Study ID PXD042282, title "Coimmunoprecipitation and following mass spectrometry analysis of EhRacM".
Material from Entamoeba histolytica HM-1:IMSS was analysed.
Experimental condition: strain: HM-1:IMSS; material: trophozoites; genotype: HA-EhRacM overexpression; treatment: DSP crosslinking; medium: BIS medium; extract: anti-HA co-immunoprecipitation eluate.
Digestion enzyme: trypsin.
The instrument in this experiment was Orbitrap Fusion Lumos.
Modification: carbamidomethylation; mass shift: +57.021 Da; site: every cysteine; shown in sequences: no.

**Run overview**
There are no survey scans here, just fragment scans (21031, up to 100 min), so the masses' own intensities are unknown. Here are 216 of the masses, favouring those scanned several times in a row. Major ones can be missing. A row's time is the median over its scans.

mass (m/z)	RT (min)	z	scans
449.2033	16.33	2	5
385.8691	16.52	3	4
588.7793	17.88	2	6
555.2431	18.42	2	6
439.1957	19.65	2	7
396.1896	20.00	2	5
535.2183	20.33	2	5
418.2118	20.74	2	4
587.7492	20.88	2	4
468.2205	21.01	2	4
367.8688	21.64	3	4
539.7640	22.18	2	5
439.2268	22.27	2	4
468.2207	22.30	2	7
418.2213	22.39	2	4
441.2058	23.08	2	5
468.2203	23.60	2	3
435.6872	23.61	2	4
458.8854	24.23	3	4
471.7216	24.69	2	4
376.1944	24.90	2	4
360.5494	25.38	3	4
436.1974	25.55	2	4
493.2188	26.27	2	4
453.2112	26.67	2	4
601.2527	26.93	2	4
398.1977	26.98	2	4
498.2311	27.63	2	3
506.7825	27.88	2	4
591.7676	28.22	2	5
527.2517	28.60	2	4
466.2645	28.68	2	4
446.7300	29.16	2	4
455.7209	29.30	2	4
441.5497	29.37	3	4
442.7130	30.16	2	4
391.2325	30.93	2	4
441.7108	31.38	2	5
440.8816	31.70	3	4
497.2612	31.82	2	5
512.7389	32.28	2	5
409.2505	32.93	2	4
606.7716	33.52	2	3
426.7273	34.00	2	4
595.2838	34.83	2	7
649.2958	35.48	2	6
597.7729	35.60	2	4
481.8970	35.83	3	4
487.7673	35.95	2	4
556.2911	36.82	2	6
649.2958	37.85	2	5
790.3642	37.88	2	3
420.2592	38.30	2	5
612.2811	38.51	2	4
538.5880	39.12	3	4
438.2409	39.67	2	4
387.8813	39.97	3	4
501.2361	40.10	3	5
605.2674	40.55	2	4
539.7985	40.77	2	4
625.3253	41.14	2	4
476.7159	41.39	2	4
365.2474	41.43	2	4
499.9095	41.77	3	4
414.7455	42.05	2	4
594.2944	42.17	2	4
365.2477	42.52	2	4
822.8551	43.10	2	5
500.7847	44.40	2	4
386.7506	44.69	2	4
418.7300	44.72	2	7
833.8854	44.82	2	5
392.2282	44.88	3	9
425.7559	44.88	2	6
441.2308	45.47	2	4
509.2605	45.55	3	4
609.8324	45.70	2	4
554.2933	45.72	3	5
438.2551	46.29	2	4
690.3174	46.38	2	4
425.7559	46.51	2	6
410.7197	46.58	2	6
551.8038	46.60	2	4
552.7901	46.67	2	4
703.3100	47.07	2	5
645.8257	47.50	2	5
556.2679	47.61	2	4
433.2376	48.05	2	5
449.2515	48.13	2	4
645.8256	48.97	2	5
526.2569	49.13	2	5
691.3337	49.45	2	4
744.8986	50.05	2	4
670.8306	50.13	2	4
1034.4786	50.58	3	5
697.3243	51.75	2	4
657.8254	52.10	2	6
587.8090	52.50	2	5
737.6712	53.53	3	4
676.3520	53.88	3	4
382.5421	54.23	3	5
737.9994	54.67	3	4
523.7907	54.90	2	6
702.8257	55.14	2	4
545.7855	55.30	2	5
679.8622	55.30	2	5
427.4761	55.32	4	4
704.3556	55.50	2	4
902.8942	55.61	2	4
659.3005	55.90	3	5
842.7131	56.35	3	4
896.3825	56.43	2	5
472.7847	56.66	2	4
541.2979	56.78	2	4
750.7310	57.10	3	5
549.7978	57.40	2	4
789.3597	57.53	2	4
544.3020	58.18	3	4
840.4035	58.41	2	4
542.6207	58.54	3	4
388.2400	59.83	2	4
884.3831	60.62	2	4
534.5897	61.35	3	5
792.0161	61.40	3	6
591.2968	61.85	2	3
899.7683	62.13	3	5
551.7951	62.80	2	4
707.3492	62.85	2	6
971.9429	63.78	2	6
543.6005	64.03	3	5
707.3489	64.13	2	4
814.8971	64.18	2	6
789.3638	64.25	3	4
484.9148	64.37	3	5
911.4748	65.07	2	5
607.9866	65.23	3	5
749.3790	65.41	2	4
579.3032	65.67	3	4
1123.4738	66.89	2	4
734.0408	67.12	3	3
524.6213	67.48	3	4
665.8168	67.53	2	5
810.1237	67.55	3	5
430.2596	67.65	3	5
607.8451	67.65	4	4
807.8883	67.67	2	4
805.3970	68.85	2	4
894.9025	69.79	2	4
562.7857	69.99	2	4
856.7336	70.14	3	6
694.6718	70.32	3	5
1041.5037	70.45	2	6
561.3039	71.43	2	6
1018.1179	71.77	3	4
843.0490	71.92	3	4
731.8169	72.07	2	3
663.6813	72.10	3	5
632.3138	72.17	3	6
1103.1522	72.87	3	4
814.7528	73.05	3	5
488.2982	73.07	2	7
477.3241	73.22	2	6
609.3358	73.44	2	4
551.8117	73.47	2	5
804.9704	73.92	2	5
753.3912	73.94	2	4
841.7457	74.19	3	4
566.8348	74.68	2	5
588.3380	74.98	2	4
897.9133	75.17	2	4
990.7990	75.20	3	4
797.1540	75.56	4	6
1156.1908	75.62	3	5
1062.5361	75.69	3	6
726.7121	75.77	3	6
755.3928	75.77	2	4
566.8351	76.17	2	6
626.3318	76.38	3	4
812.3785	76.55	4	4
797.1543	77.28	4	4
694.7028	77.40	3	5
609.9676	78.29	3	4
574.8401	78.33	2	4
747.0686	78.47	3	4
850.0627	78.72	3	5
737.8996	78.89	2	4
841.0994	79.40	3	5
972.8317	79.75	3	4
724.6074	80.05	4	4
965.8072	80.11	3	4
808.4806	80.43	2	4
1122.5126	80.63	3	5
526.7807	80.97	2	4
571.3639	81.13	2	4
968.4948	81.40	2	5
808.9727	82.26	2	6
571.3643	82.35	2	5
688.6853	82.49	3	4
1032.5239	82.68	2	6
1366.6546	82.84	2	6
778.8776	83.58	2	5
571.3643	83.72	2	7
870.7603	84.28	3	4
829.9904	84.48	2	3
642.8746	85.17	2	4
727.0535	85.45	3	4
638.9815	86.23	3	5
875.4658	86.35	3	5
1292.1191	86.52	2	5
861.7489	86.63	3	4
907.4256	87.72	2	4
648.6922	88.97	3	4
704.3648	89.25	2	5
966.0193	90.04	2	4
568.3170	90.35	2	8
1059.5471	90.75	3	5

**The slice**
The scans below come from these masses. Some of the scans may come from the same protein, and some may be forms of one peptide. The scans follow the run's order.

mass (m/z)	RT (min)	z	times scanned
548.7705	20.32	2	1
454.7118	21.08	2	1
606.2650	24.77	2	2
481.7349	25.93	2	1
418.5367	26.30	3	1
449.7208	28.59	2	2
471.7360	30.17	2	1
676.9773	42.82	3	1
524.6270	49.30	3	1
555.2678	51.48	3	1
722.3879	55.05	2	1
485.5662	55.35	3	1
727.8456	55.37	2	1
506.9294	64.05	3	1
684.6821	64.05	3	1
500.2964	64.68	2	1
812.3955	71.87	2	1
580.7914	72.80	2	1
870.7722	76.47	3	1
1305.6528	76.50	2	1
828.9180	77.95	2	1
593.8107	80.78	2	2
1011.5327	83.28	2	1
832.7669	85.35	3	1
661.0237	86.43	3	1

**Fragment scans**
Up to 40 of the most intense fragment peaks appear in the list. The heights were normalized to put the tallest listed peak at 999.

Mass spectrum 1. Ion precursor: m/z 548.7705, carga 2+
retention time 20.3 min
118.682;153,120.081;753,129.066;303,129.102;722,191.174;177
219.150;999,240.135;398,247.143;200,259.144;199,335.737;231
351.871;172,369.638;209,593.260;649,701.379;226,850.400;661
Best candidate: FVEKPSM(ox)DK
Posterior probability: 0.60
Ion assignments: y5 (593.260), y7 (850.400), b2 (247.143), y1-H2O (129.102), a2 (219.150), F immonium (120.081)

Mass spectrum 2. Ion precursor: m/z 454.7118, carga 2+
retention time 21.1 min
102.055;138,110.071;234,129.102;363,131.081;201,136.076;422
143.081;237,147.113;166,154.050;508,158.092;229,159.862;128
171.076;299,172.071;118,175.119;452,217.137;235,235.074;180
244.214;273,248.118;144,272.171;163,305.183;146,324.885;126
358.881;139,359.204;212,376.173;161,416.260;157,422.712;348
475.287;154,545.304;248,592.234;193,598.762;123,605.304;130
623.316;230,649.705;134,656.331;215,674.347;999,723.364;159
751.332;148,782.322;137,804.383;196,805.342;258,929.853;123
Best candidate: SM(ox)EELQR
Posterior probability: 0.99
Ion assignments: y1 (175.119), y3 (416.260), y4 (545.304), y5 (674.347), b2 (235.074), y1-NH3 (158.092), y5-H2O (656.331), b2-CH4SO (171.076), prec-CH4SO^2 (422.712), E immonium (102.055)

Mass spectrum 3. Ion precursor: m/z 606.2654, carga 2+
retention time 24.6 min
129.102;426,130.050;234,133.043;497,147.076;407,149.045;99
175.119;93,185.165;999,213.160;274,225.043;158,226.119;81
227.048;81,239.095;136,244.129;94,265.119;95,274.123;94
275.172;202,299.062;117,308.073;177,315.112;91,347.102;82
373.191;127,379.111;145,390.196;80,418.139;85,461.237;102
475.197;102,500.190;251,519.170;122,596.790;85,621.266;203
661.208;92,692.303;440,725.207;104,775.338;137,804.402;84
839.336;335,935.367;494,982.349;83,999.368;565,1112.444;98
Best candidate: VLCM(ox)ACADKQ
Posterior probability: 0.99
Ion assignments: y1 (147.076), y2 (275.172), y3 (390.196), y4 (461.237), y5 (621.266), y6 (692.303), y7 (839.336), y8 (999.368), y8^2 (500.190), y9 (1112.444), b2 (213.160), b3 (373.191), y1-NH3 (130.050), y7-CH4SO (775.338), y8-CH4SO (935.367), y8-NH3 (982.349), a2 (185.165), int(DK) (244.129), int(LC) (274.123), int(CM(ox)) (308.073), int(CAD) (347.102), int(CM(ox)A) (379.111), int(ACAD) (418.139), int(CADK) (475.197), C(cam) immonium (133.043)

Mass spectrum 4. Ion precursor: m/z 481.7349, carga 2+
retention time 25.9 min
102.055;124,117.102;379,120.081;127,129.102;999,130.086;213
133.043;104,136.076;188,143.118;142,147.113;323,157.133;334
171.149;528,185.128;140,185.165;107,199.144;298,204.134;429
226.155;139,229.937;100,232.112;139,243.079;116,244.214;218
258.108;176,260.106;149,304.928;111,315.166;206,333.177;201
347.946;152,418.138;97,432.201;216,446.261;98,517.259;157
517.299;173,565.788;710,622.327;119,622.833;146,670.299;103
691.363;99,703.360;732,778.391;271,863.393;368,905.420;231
Best candidate: VCGEAIEGK
Posterior probability: 0.99
Ion assignments: y1 (147.113), y2 (204.134), y3 (333.177), y4 (446.261), y5 (517.299), y7 (703.360), y8 (863.393), y8^2 (432.201), b2 (260.106), y1-H2O (129.102), y1-NH3 (130.086), y3-H2O (315.166), a2 (232.112), int(GEA) (258.108), int(CGEA) (418.138), E immonium (102.055), C(cam) immonium (133.043)

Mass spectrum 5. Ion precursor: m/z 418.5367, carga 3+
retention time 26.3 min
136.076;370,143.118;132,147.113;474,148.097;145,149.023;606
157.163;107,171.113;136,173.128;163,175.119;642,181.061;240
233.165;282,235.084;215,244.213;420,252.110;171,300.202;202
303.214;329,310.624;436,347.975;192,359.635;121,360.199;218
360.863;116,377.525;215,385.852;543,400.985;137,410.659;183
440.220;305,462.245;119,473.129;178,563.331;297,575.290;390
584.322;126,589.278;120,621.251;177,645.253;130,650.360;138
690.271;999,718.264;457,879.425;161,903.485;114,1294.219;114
Best candidate: NM(ox)IDNSPYKR
Posterior probability: 0.99
Ion assignments: y1 (175.119), y2 (303.214), y4 (563.331), y5 (650.360), y7 (879.425), y7^2 (440.220), Y immonium (136.076)

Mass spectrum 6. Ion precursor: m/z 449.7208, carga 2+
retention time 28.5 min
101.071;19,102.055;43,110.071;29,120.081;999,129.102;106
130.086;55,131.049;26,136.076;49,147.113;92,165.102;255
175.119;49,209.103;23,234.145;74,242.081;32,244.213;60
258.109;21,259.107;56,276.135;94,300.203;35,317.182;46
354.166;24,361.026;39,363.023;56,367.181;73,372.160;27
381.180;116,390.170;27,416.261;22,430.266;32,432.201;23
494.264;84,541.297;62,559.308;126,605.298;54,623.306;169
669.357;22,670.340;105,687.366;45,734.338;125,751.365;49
Best candidate: FQEIM(ox)SK
Posterior probability: 0.99
Ion assignments: y1 (147.113), y2 (234.145), y3 (381.180), y4 (494.264), y5 (623.306), y6 (751.365), b2 (276.135), y1-H2O (129.102), y1-NH3 (130.086), y3-CH4SO (317.182), y4-CH4SO (430.266), y5-CH4SO (559.308), y5-H2O (605.298), y6-CH4SO (687.366), y6-NH3 (734.338), y6-H2O^2 (367.181), b2-NH3 (259.107), int(QE) (258.109), int(EIM(ox)-H2O) (372.160), int(EIM(ox)) (390.170), Q immonium (101.071), E immonium (102.055), F immonium (120.081)

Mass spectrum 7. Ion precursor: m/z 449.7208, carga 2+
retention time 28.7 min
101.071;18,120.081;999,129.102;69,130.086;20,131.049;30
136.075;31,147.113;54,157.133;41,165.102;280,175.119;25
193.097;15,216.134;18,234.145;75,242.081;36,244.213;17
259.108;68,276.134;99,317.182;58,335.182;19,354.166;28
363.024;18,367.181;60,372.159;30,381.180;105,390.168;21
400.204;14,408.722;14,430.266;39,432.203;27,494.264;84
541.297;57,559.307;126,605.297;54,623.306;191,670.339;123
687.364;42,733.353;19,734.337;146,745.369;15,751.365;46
Same precursor as scan 6 and at about the same time. Shared peaks include scan 6's b2, y1, y2, y3, y4, y5 and y6.
Best candidate: FQEIM(ox)SK
Posterior probability: 0.99
Ion assignments: y1 (147.113), y2 (234.145), y3 (381.180), y4 (494.264), y5 (623.306), y6 (751.365), b2 (276.134), y1-H2O (129.102), y1-NH3 (130.086), y2-H2O (216.134), y3-CH4SO (317.182), y4-CH4SO (430.266), y5-CH4SO (559.307), y5-H2O (605.297), y6-CH4SO (687.364), y6-H2O (733.353), y6-NH3 (734.337), y6-H2O^2 (367.181), b2-NH3 (259.108), int(EIM(ox)-H2O) (372.159), int(EIM(ox)) (390.168), Q immonium (101.071), F immonium (120.081)

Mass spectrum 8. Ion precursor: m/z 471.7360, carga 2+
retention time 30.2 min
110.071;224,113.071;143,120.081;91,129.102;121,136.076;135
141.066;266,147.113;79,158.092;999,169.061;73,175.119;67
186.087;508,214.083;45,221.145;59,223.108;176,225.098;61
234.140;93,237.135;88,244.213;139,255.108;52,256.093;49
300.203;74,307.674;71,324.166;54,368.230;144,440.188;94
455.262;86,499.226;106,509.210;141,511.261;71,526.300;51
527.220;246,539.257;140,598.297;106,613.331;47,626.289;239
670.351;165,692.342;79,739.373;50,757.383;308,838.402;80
Best candidate: NASGSASHVL
Posterior probability: 0.99
Ion assignments: y3 (368.230), y4 (455.262), y5 (526.300), y6 (613.331), y7 (670.351), y8 (757.383), b2 (186.087), y8-H2O (739.373), b2-NH3 (169.061), b3-H2O (255.108), b3-NH3 (256.093), a2 (158.092), int(SH) (225.098), int(HV) (237.135), int(SHV) (324.166), H immonium (110.071)

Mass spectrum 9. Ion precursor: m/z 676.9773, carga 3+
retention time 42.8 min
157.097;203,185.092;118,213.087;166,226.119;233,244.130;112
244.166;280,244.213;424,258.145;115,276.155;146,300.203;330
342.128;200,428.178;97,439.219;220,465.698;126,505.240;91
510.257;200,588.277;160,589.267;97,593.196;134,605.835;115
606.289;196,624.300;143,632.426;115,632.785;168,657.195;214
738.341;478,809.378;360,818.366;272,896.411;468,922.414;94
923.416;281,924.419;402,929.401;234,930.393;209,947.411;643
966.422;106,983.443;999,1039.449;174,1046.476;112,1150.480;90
Best candidate: DKFNTPDEVSSANNAYEK
Posterior probability: 0.99
Ion assignments: y2 (276.155), y3 (439.219), y4 (510.257), y5 (624.300), y6 (738.341), y7 (809.378), y8 (896.411), y9 (983.443), b2 (244.130), b4 (505.240), b5 (606.289), b7 (818.366), b8 (947.411), b9 (1046.476), y2-H2O (258.145), y9-NH3 (966.422), b2-H2O (226.119), b5-H2O (588.277), b5-NH3 (589.267), b8-H2O (929.401), b8-NH3 (930.393), b8-NH3^2 (465.698), int(PD-CO) (185.092), int(PD) (213.087), int(PDE) (342.128), int(NTPD) (428.178)

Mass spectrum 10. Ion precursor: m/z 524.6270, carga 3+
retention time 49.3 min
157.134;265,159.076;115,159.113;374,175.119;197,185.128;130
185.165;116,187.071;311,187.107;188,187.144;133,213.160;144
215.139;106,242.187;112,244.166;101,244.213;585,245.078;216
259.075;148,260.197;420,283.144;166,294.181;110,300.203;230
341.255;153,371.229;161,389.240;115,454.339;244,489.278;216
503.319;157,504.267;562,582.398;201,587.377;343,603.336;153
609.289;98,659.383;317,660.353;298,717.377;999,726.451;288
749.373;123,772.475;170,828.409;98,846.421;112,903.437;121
Best candidate: KLVIAGSGEGGVDELK
Posterior probability: 0.99
Ion assignments: y2 (260.197), y3 (389.240), y4 (504.267), y5 (603.336), y6 (660.353), y7 (717.377), y8 (846.421), y9 (903.437), b2 (242.187), b3 (341.255), b4 (454.339), b6 (582.398), b8 (726.451), y3-H2O (371.229), y8-H2O (828.409), int(IA-CO) (157.134), int(GE-CO) (159.076), int(IA) (185.128), int(LV-CO) (185.165), int(GE) (187.071), int(LV) (213.160), int(DE) (245.078)

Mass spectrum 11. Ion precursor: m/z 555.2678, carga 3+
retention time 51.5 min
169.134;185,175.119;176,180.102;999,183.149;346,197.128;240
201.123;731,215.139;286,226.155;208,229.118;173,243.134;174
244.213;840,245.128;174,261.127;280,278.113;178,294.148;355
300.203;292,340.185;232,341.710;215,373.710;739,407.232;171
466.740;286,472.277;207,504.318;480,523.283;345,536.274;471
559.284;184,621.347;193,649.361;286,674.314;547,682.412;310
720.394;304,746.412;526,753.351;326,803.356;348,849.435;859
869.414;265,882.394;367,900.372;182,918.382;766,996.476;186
Best candidate: KPFADDEDPIEIM(ox)K
Posterior probability: 0.99
Ion assignments: y2 (294.148), y3 (407.232), y4 (536.274), y5 (649.361), y6 (746.412), y6^2 (373.710), b2 (226.155), b5 (559.284), b6 (674.314), b7 (803.356), b8 (918.382), y4-CH4SO (472.277), y6-CH4SO (682.412), y6-CH4SO^2 (341.710), b8-H2O (900.372), int(PIE) (340.185)

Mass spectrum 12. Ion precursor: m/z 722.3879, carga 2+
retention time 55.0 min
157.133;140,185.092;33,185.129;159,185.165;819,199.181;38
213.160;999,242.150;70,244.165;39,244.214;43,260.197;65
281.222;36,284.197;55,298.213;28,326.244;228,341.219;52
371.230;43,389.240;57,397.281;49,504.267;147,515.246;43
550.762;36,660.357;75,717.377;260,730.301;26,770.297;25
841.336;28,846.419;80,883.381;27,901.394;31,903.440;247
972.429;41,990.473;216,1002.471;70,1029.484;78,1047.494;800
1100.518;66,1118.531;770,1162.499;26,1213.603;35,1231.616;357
Against scan 10, the neutral mass is about 128.10 Da lighter. The peaks in common include that scan's y2, y3, y4, y6, y7, y8 and y9. Moved by the same mass: that scan's b3 to 213.160 (b2 here), b4 to 326.244 (b3 here).
Best candidate: LVIAGSGEGGVDELK
Posterior probability: 0.99
Ion assignments: y2 (260.197), y3 (389.240), y4 (504.267), y6 (660.357), y7 (717.377), y8 (846.419), y9 (903.440), y10 (990.473), y11 (1047.494), y12 (1118.531), y13 (1231.616), b2 (213.160), b3 (326.244), b4 (397.281), y3-H2O (371.230), y11-H2O (1029.484), y11-H2O^2 (515.246), y12-H2O (1100.518), y12-H2O^2 (550.762), y13-H2O (1213.603), a2 (185.165), int(IA-CO) (157.133), int(IA) (185.129), int(IAG) (242.150), int(VIA) (284.197), int(VIAG) (341.219)

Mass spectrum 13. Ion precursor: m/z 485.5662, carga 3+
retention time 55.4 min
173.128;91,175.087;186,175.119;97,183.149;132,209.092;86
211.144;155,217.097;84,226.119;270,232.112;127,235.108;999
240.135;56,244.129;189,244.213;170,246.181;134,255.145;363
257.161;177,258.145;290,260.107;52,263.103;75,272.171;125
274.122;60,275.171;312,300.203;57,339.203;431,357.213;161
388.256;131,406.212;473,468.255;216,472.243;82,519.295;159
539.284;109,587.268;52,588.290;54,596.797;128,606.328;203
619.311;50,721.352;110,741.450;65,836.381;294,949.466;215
Best candidate: DFDKIDDSICVK
Posterior probability: 0.99
Ion assignments: y2 (246.181), y3 (406.212), y4 (519.295), y5 (606.328), y6 (721.352), y7 (836.381), y8 (949.466), y9^2 (539.284), y10^2 (596.797), b2 (263.103), b5 (619.311), y10-NH3^2 (588.290), a2 (235.108), int(CV-CO) (232.112), int(DK) (244.129), int(CV) (260.107), int(IC) (274.122), int(DKI) (357.213), int(DKID) (472.243)

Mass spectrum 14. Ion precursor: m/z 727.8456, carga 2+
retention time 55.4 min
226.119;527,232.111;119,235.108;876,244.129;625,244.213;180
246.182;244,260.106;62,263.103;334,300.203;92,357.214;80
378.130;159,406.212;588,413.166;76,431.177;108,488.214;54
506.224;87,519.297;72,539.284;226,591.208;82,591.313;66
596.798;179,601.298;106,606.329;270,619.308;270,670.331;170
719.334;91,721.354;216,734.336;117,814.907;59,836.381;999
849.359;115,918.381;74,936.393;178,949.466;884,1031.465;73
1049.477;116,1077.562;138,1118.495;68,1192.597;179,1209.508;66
The same neutral mass as scan 13, in a different charge state and at about the same time. Shared peaks include scan 13's y3, y4, y5, y6, y7, y8, y9^2 and y10^2.
Best candidate: DFDKIDDSICVK
Posterior probability: 0.99
Ion assignments: y2 (246.182), y3 (406.212), y4 (519.297), y5 (606.329), y6 (721.354), y7 (836.381), y8 (949.466), y9 (1077.562), y9^2 (539.284), y10 (1192.597), y10^2 (596.798), y11^2 (670.331), b2 (263.103), b3 (378.130), b4 (506.224), b5 (619.308), b6 (734.336), b7 (849.359), b8 (936.393), b9 (1049.477), b10 (1209.508), b4-H2O (488.214), b5-H2O (601.298), b8-H2O (918.381), b9-H2O (1031.465), a2 (235.108), a5 (591.313), prec-NH3^2 (719.334), int(CV-CO) (232.111), int(DK) (244.129), int(CV) (260.106), int(DKI) (357.214), int(IDDS) (431.177)

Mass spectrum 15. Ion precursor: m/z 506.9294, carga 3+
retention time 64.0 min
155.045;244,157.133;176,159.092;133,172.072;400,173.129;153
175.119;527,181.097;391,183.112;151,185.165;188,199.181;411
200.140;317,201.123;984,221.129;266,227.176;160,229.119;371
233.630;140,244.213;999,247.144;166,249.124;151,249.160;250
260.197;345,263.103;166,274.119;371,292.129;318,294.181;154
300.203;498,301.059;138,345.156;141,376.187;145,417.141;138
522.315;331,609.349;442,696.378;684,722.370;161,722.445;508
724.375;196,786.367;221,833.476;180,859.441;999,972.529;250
Best candidate: GNFDIIYSSPLHR
Posterior probability: 0.99
Ion assignments: y1 (175.119), y4 (522.315), y5 (609.349), y6 (696.378), y7 (859.441), y8 (972.529), b2 (172.072), y12-H2O^2 (722.370), b2-NH3 (155.045), b4-NH3 (417.141), int(FDI) (376.187)

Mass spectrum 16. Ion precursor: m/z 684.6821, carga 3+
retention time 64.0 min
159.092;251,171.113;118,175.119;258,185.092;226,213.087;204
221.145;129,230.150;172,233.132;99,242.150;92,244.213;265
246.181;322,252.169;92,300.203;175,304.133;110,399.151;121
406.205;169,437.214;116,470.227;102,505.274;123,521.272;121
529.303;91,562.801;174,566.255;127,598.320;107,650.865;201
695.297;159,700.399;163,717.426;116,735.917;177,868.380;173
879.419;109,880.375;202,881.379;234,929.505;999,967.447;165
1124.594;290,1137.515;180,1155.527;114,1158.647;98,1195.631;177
Best candidate: DPEGVM(ox)IVAPSDHLITDVK
Posterior probability: 0.90
Ion assignments: y2 (246.181), y10 (1124.594), y10^2 (562.801), y11 (1195.631), y11^2 (598.320), b2 (213.087), b4 (399.151), y9-H2O^2 (505.274), a2 (185.092), int(GVM(ox)) (304.133)

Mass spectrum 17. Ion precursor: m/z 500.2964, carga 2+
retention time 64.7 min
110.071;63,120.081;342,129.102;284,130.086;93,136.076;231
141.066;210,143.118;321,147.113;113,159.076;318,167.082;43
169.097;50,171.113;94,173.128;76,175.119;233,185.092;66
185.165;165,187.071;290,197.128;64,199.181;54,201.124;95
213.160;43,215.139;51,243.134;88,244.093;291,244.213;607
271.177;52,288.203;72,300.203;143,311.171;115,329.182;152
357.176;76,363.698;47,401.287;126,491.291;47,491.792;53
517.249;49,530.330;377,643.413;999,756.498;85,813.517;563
Best candidate: GEGIIEIIR
Posterior probability: 0.99
Ion assignments: y1 (175.119), y2 (288.203), y3 (401.287), y4 (530.330), y5 (643.413), y6 (756.498), y7 (813.517), b2 (187.071), b3 (244.093), b4 (357.176), y2-NH3 (271.177), a2 (159.076), a4 (329.182), prec-H2O^2 (491.291), int(GI-CO) (143.118), int(GI) (171.113), int(IE-CO) (215.139), int(IE) (243.134), prec-H2O^2 isotope (491.792)

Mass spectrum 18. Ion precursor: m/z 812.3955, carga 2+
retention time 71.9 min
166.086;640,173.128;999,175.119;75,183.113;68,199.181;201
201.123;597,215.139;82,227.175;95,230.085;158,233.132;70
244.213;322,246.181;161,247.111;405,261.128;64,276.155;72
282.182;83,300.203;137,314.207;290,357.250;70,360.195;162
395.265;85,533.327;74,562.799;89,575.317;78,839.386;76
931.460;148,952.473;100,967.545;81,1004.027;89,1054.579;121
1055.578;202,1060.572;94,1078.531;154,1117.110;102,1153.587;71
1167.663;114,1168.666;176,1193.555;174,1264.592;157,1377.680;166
Best candidate: VM(ox)LADFGNANWIEK
Posterior probability: 0.99
Ion assignments: y2 (276.155), y4 (575.317), y8 (931.460), y9 (1078.531), y10 (1193.555), y11 (1264.592), y12 (1377.680), b2 (247.111), b3 (360.195), b2-CH4SO (183.113)
Likely also present: SILLEEDKSHILSGTYISSIVK (3+), giving b2 (201.123), y2 (246.181), b3 (314.207), y5 (533.327), y9 (967.545), y10 (1054.579), y11 (1167.663)

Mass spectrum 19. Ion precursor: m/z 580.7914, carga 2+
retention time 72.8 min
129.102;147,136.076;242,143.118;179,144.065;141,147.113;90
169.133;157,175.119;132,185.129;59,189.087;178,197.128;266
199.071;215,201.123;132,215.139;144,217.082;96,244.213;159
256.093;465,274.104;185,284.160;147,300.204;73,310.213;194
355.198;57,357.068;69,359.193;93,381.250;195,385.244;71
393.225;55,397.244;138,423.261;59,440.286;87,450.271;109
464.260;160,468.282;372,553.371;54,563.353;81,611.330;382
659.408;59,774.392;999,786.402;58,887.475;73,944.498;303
Best candidate: DTGIYFAFAR
Posterior probability: 0.99
Ion assignments: y1 (175.119), y3 (393.225), y4 (464.260), y5 (611.330), y6 (774.392), y7 (887.475), y8 (944.498), b2 (217.082), b3 (274.104), b2-H2O (199.071), b3-H2O (256.093), a2 (189.087), Y immonium (136.076)

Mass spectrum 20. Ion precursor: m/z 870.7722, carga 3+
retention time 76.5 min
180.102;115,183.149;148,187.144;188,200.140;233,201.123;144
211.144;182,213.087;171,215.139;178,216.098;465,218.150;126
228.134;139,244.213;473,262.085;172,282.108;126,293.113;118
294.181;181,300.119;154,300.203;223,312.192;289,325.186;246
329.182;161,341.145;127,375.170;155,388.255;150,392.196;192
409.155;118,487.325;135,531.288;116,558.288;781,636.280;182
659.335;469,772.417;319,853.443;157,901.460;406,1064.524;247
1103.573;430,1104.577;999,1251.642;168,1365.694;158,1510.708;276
Best candidate: ITPLTPVQSYPDSFYELTPNEAK
Posterior probability: 0.90
Ion assignments: y2 (218.150), y5 (558.288), y6 (659.335), y7 (772.417), y8 (901.460), y9 (1064.524), y13 (1510.708), b2 (215.139), b3 (312.192), y2-H2O (200.140), y2-NH3 (201.123), y3-H2O (329.182), b3-H2O (294.181), a2 (187.144), int(PDS-H2O) (282.108), int(PDS) (300.119), int(PVQ) (325.186), int(PNE) (341.145)
Likely also present: NLM(ox)NFPDGFAEVLQK (2+), giving b2 (228.134), b3 (375.170), y3 (388.255), y4 (487.325), b5 (636.280), y10 (1103.573)

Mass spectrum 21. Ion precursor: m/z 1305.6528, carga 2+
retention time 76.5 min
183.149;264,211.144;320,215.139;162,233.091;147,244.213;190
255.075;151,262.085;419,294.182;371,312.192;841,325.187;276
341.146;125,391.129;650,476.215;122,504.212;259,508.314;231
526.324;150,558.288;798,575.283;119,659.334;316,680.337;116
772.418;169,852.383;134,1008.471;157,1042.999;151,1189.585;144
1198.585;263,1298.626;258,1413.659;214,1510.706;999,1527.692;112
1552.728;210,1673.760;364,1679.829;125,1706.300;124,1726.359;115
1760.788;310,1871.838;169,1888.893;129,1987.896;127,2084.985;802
Same neutral mass as scan 20, at another charge and at about the same time. The peaks in common include scan 20's b2, b3, y5, y6, y7 and y13.
Best candidate: ITPLTPVQSYPDSFYELTPNEAK
Posterior probability: 0.99
Ion assignments: y5 (558.288), y6 (659.334), y7 (772.418), y11 (1298.626), y12 (1413.659), y13 (1510.706), y14 (1673.760), y15 (1760.788), y18 (2084.985), y18^2 (1042.999), y21^2 (1198.585), b2 (215.139), b3 (312.192), b5 (526.324), y16-NH3 (1871.838), y21-H2O^2 (1189.585), b3-H2O (294.182), b5-H2O (508.314), int(PL-CO) (183.149), int(PL) (211.144), int(PVQ) (325.187), int(PNE) (341.146), int(QSYP) (476.215), int(PVQSY) (575.283)

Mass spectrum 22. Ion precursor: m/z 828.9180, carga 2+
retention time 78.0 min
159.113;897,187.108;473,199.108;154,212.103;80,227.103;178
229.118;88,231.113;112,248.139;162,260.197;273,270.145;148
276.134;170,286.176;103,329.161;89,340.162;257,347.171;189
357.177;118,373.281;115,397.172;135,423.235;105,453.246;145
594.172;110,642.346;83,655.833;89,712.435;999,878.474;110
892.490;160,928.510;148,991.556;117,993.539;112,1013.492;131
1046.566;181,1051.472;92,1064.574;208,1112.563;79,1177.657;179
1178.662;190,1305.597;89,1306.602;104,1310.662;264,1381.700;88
Best candidate: QFAPTVEQYFADIK
Posterior probability: 0.90
Ion assignments: y2 (260.197), y8 (1013.492), y9 (1112.563), y11 (1310.662), y11^2 (655.833), y12 (1381.700), b2 (276.134), b3 (347.171), b3-H2O (329.161), a2 (248.139), int(APT) (270.145), int(VEQ) (357.177)

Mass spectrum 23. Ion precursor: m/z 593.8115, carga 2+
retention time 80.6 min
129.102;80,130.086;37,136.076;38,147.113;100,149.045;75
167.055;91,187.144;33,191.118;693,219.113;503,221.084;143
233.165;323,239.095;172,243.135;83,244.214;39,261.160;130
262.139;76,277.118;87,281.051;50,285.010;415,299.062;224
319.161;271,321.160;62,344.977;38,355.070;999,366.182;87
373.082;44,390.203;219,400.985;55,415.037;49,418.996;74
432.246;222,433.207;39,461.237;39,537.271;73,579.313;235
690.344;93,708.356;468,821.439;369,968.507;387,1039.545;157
Best candidate: FAFIEFIGDK
Posterior probability: 0.99
Ion assignments: y1 (147.113), y2 (262.139), y3 (319.161), y4 (432.246), y5 (579.313), y6 (708.356), y7 (821.439), y8 (968.507), y9 (1039.545), b2 (219.113), b3 (366.182), y1-H2O (129.102), y1-NH3 (130.086), y6-H2O (690.344), a2 (191.118), int(FI-CO) (233.165), int(IE) (243.135), int(FI) (261.160), int(EF) (277.118), int(FIE) (390.203), int(FIGD) (433.207), int(AFIE) (461.237), int(FIEF) (537.271)

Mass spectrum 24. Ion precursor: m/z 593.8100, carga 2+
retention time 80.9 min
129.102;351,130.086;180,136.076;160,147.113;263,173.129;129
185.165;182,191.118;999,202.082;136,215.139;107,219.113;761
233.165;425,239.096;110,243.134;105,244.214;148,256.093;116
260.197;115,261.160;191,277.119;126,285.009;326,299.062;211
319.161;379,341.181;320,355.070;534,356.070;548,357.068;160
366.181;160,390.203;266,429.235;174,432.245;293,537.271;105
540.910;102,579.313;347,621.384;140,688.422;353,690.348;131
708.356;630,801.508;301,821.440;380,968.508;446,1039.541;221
The same precursor as scan 23 and at about the same time. Recurring here: that scan's y1, y3, y4, y5, y6, y7, y8 and y9.
Best candidate: FAFIEFIGDK
Posterior probability: 0.99
Ion assignments: y1 (147.113), y3 (319.161), y4 (432.245), y5 (579.313), y6 (708.356), y7 (821.440), y8 (968.508), y9 (1039.541), b2 (219.113), b3 (366.181), y1-H2O (129.102), y1-NH3 (130.086), y6-H2O (690.348), a2 (191.118), int(IE-CO) (215.139), int(FI-CO) (233.165), int(IE) (243.134), int(FI) (261.160), int(EF) (277.119), int(FIE) (390.203), int(FIEF) (537.271)

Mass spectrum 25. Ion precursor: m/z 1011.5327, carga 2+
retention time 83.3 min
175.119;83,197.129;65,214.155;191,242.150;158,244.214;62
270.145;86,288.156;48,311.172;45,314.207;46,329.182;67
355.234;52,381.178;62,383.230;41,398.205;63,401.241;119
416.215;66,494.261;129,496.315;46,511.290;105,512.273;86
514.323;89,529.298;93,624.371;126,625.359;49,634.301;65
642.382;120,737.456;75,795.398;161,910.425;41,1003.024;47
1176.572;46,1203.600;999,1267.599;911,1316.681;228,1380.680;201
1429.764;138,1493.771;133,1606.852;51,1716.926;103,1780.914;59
Best candidate: QISSLLLPM(ox)LDYNELTR
Posterior probability: 0.99
Ion assignments: y1 (175.119), y6 (795.398), y7 (910.425), y10 (1267.599), y10^2 (634.301), y11 (1380.680), y12 (1493.771), y13 (1606.852), y15 (1780.914), b2 (242.150), b3 (329.182), b4 (416.215), b5 (529.298), b6 (642.382), y10-CH4SO (1203.600), y11-CH4SO (1316.681), y12-CH4SO (1429.764), y15-CH4SO (1716.926), b3-H2O (311.172), b4-H2O (398.205), b5-H2O (511.290), b5-NH3 (512.273), b6-H2O (624.371), b6-NH3 (625.359), b7-H2O (737.456), a2 (214.155), prec-NH3^2 (1003.024), int(ISS-H2O) (270.145), int(ISS) (288.156), int(SLL) (314.207), int(ISSL) (401.241)

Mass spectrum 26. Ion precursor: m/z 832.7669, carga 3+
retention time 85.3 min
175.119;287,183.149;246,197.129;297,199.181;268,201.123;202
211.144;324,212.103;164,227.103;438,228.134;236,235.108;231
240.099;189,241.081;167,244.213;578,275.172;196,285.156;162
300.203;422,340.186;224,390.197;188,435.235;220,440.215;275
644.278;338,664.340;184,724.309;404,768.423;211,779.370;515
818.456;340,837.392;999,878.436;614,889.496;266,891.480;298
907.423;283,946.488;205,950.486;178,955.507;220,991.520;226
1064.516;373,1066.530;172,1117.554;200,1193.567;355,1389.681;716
Best candidate: GLVQEQLPEIPVENILCEPYR
Posterior probability: 0.90
Ion assignments: y1 (175.119), y3 (435.235), y5 (724.309), y6 (837.392), y7 (950.486), y8 (1064.516), y9 (1193.567), y11 (1389.681), b7 (768.423), int(LPE) (340.186), int(PVEN) (440.215)

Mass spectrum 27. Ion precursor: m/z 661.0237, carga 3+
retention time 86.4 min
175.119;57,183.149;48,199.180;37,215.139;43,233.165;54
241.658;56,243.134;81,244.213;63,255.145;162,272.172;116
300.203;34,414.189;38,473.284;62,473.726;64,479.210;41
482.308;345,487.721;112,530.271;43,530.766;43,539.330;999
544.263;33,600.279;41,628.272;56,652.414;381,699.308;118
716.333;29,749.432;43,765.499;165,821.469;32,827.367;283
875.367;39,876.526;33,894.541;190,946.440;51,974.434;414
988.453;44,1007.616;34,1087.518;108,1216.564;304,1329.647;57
Best candidate: VEDHFAQFIELLGPIPR
Posterior probability: 0.99
Ion assignments: y1 (175.119), y2 (272.172), y4 (482.308), y4^2 (241.658), y5 (539.330), y6 (652.414), y7 (765.499), y8 (894.541), y9 (1007.616), b5 (628.272), b6 (699.308), b7 (827.367), b7^2 (414.189), b8 (974.434), b8^2 (487.721), b9 (1087.518), b9^2 (544.263), b10 (1216.564), b11 (1329.647), y2-NH3 (255.145), y8-H2O (876.526), b8-NH3^2 (479.210), a5 (600.279), a8 (946.440), int(IE-CO) (215.139), int(IE) (243.134)

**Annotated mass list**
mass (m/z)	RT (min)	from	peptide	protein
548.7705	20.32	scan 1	FVEKPSM(ox)DK (uncertain)	Mannose-1-phosphate guanylyltransferase, putative (C4M3S0), if the peptide is right
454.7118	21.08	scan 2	SM(ox)EELQR	Structural maintenance of chromosomes protein (C4M1X5)
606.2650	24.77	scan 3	VLCM(ox)ACADKQ	LIM zinc finger domain containing protein (C4LWJ6)
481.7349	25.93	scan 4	VCGEAIEGK	LIM zinc finger domain containing protein (C4LWJ6)
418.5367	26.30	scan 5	NM(ox)IDNSPYKR	non-specific serine/threonine protein kinase (C4LXY1)
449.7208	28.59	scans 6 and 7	FQEIM(ox)SK	Actin-binding protein, cofilin/tropomyosin family (C4LVQ1)
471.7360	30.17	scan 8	NASGSASHVL	Actin-binding protein, cofilin/tropomyosin family (C4LVQ1)
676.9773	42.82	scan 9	DKFNTPDEVSSANNAYEK	Mannose-1-phosphate guanylyltransferase, putative (C4M3S0)
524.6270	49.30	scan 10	KLVIAGSGEGGVDELK	Actin-binding protein, cofilin/tropomyosin family (C4LVQ1)
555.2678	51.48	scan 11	KPFADDEDPIEIM(ox)K	LIM zinc finger domain containing protein (C4LWJ6)
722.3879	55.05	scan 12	LVIAGSGEGGVDELK	Actin-binding protein, cofilin/tropomyosin family (C4LVQ1)
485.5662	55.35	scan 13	DFDKIDDSICVK	Actin-binding protein, cofilin/tropomyosin family (C4LVQ1)
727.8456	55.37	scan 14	DFDKIDDSICVK	Actin-binding protein, cofilin/tropomyosin family (C4LVQ1)
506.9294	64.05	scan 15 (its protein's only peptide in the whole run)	GNFDIIYSSPLHR	Phosphoglycerate mutase family protein (C4M5P9) (rests on one peptide)
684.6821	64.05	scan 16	DPEGVM(ox)IVAPSDHLITDVK	Mannose-1-phosphate guanylyltransferase, putative (C4M3S0)
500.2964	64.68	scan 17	GEGIIEIIR	Structural maintenance of chromosomes protein (C4M1X5)
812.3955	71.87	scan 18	VM(ox)LADFGNANWIEK	non-specific serine/threonine protein kinase (C4LXY1)
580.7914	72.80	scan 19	DTGIYFAFAR	Actin-binding protein, cofilin/tropomyosin family (C4LVQ1)
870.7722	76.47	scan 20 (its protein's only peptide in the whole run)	ITPLTPVQSYPDSFYELTPNEAK	UBX domain protein (C4M305) (rests on one peptide)
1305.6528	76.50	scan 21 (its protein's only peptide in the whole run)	ITPLTPVQSYPDSFYELTPNEAK	UBX domain protein (C4M305) (rests on one peptide)
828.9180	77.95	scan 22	QFAPTVEQYFADIK	Mannose-1-phosphate guanylyltransferase, putative (C4M3S0)
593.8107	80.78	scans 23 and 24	FAFIEFIGDK	Actin-binding protein, cofilin/tropomyosin family (C4LVQ1)
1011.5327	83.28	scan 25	QISSLLLPM(ox)LDYNELTR	non-specific serine/threonine protein kinase (C4LXY1)
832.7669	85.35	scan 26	GLVQEQLPEIPVENILCEPYR	Mannose-1-phosphate guanylyltransferase, putative (C4M3S0)
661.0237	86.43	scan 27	VEDHFAQFIELLGPIPR	non-specific serine/threonine protein kinase (C4LXY1)

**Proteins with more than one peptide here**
- Scans 2 and 17: 2 peptides of Structural maintenance of chromosomes protein (EHI_164820, C4M1X5). These scans cover residues 644-652 and 835-841 of its 1201 residues.
- Scans 3, 4 and 11: 3 peptides of LIM zinc finger domain containing protein (EHI_069060, C4LWJ6). These scans cover residues 11-24, 65-73 and 108-117 of its 117 residues.
- Scans 5, 18, 25 and 27: 4 peptides of non-specific serine/threonine protein kinase (EHI_035500, C4LXY1). These scans cover residues 208-221, 277-303 and 342-358 of its 371 residues.
- Scans 6, 7, 8, 10, 12, 13, 14, 19, 23 and 24: 7 peptides of Actin-binding protein, cofilin/tropomyosin family (EHI_186840, C4LVQ1). These scans cover residues 12-18, 40-55, 60-91 and 137-146 of its 146 residues.
- Scans 9, 16, 22 and 26: 4 peptides of Mannose-1-phosphate guanylyltransferase, putative (EHI_052810, C4M3S0). These scans cover residues 66-86, 104-122 and 215-246 of its 358 residues. Scan 1 may belong here too.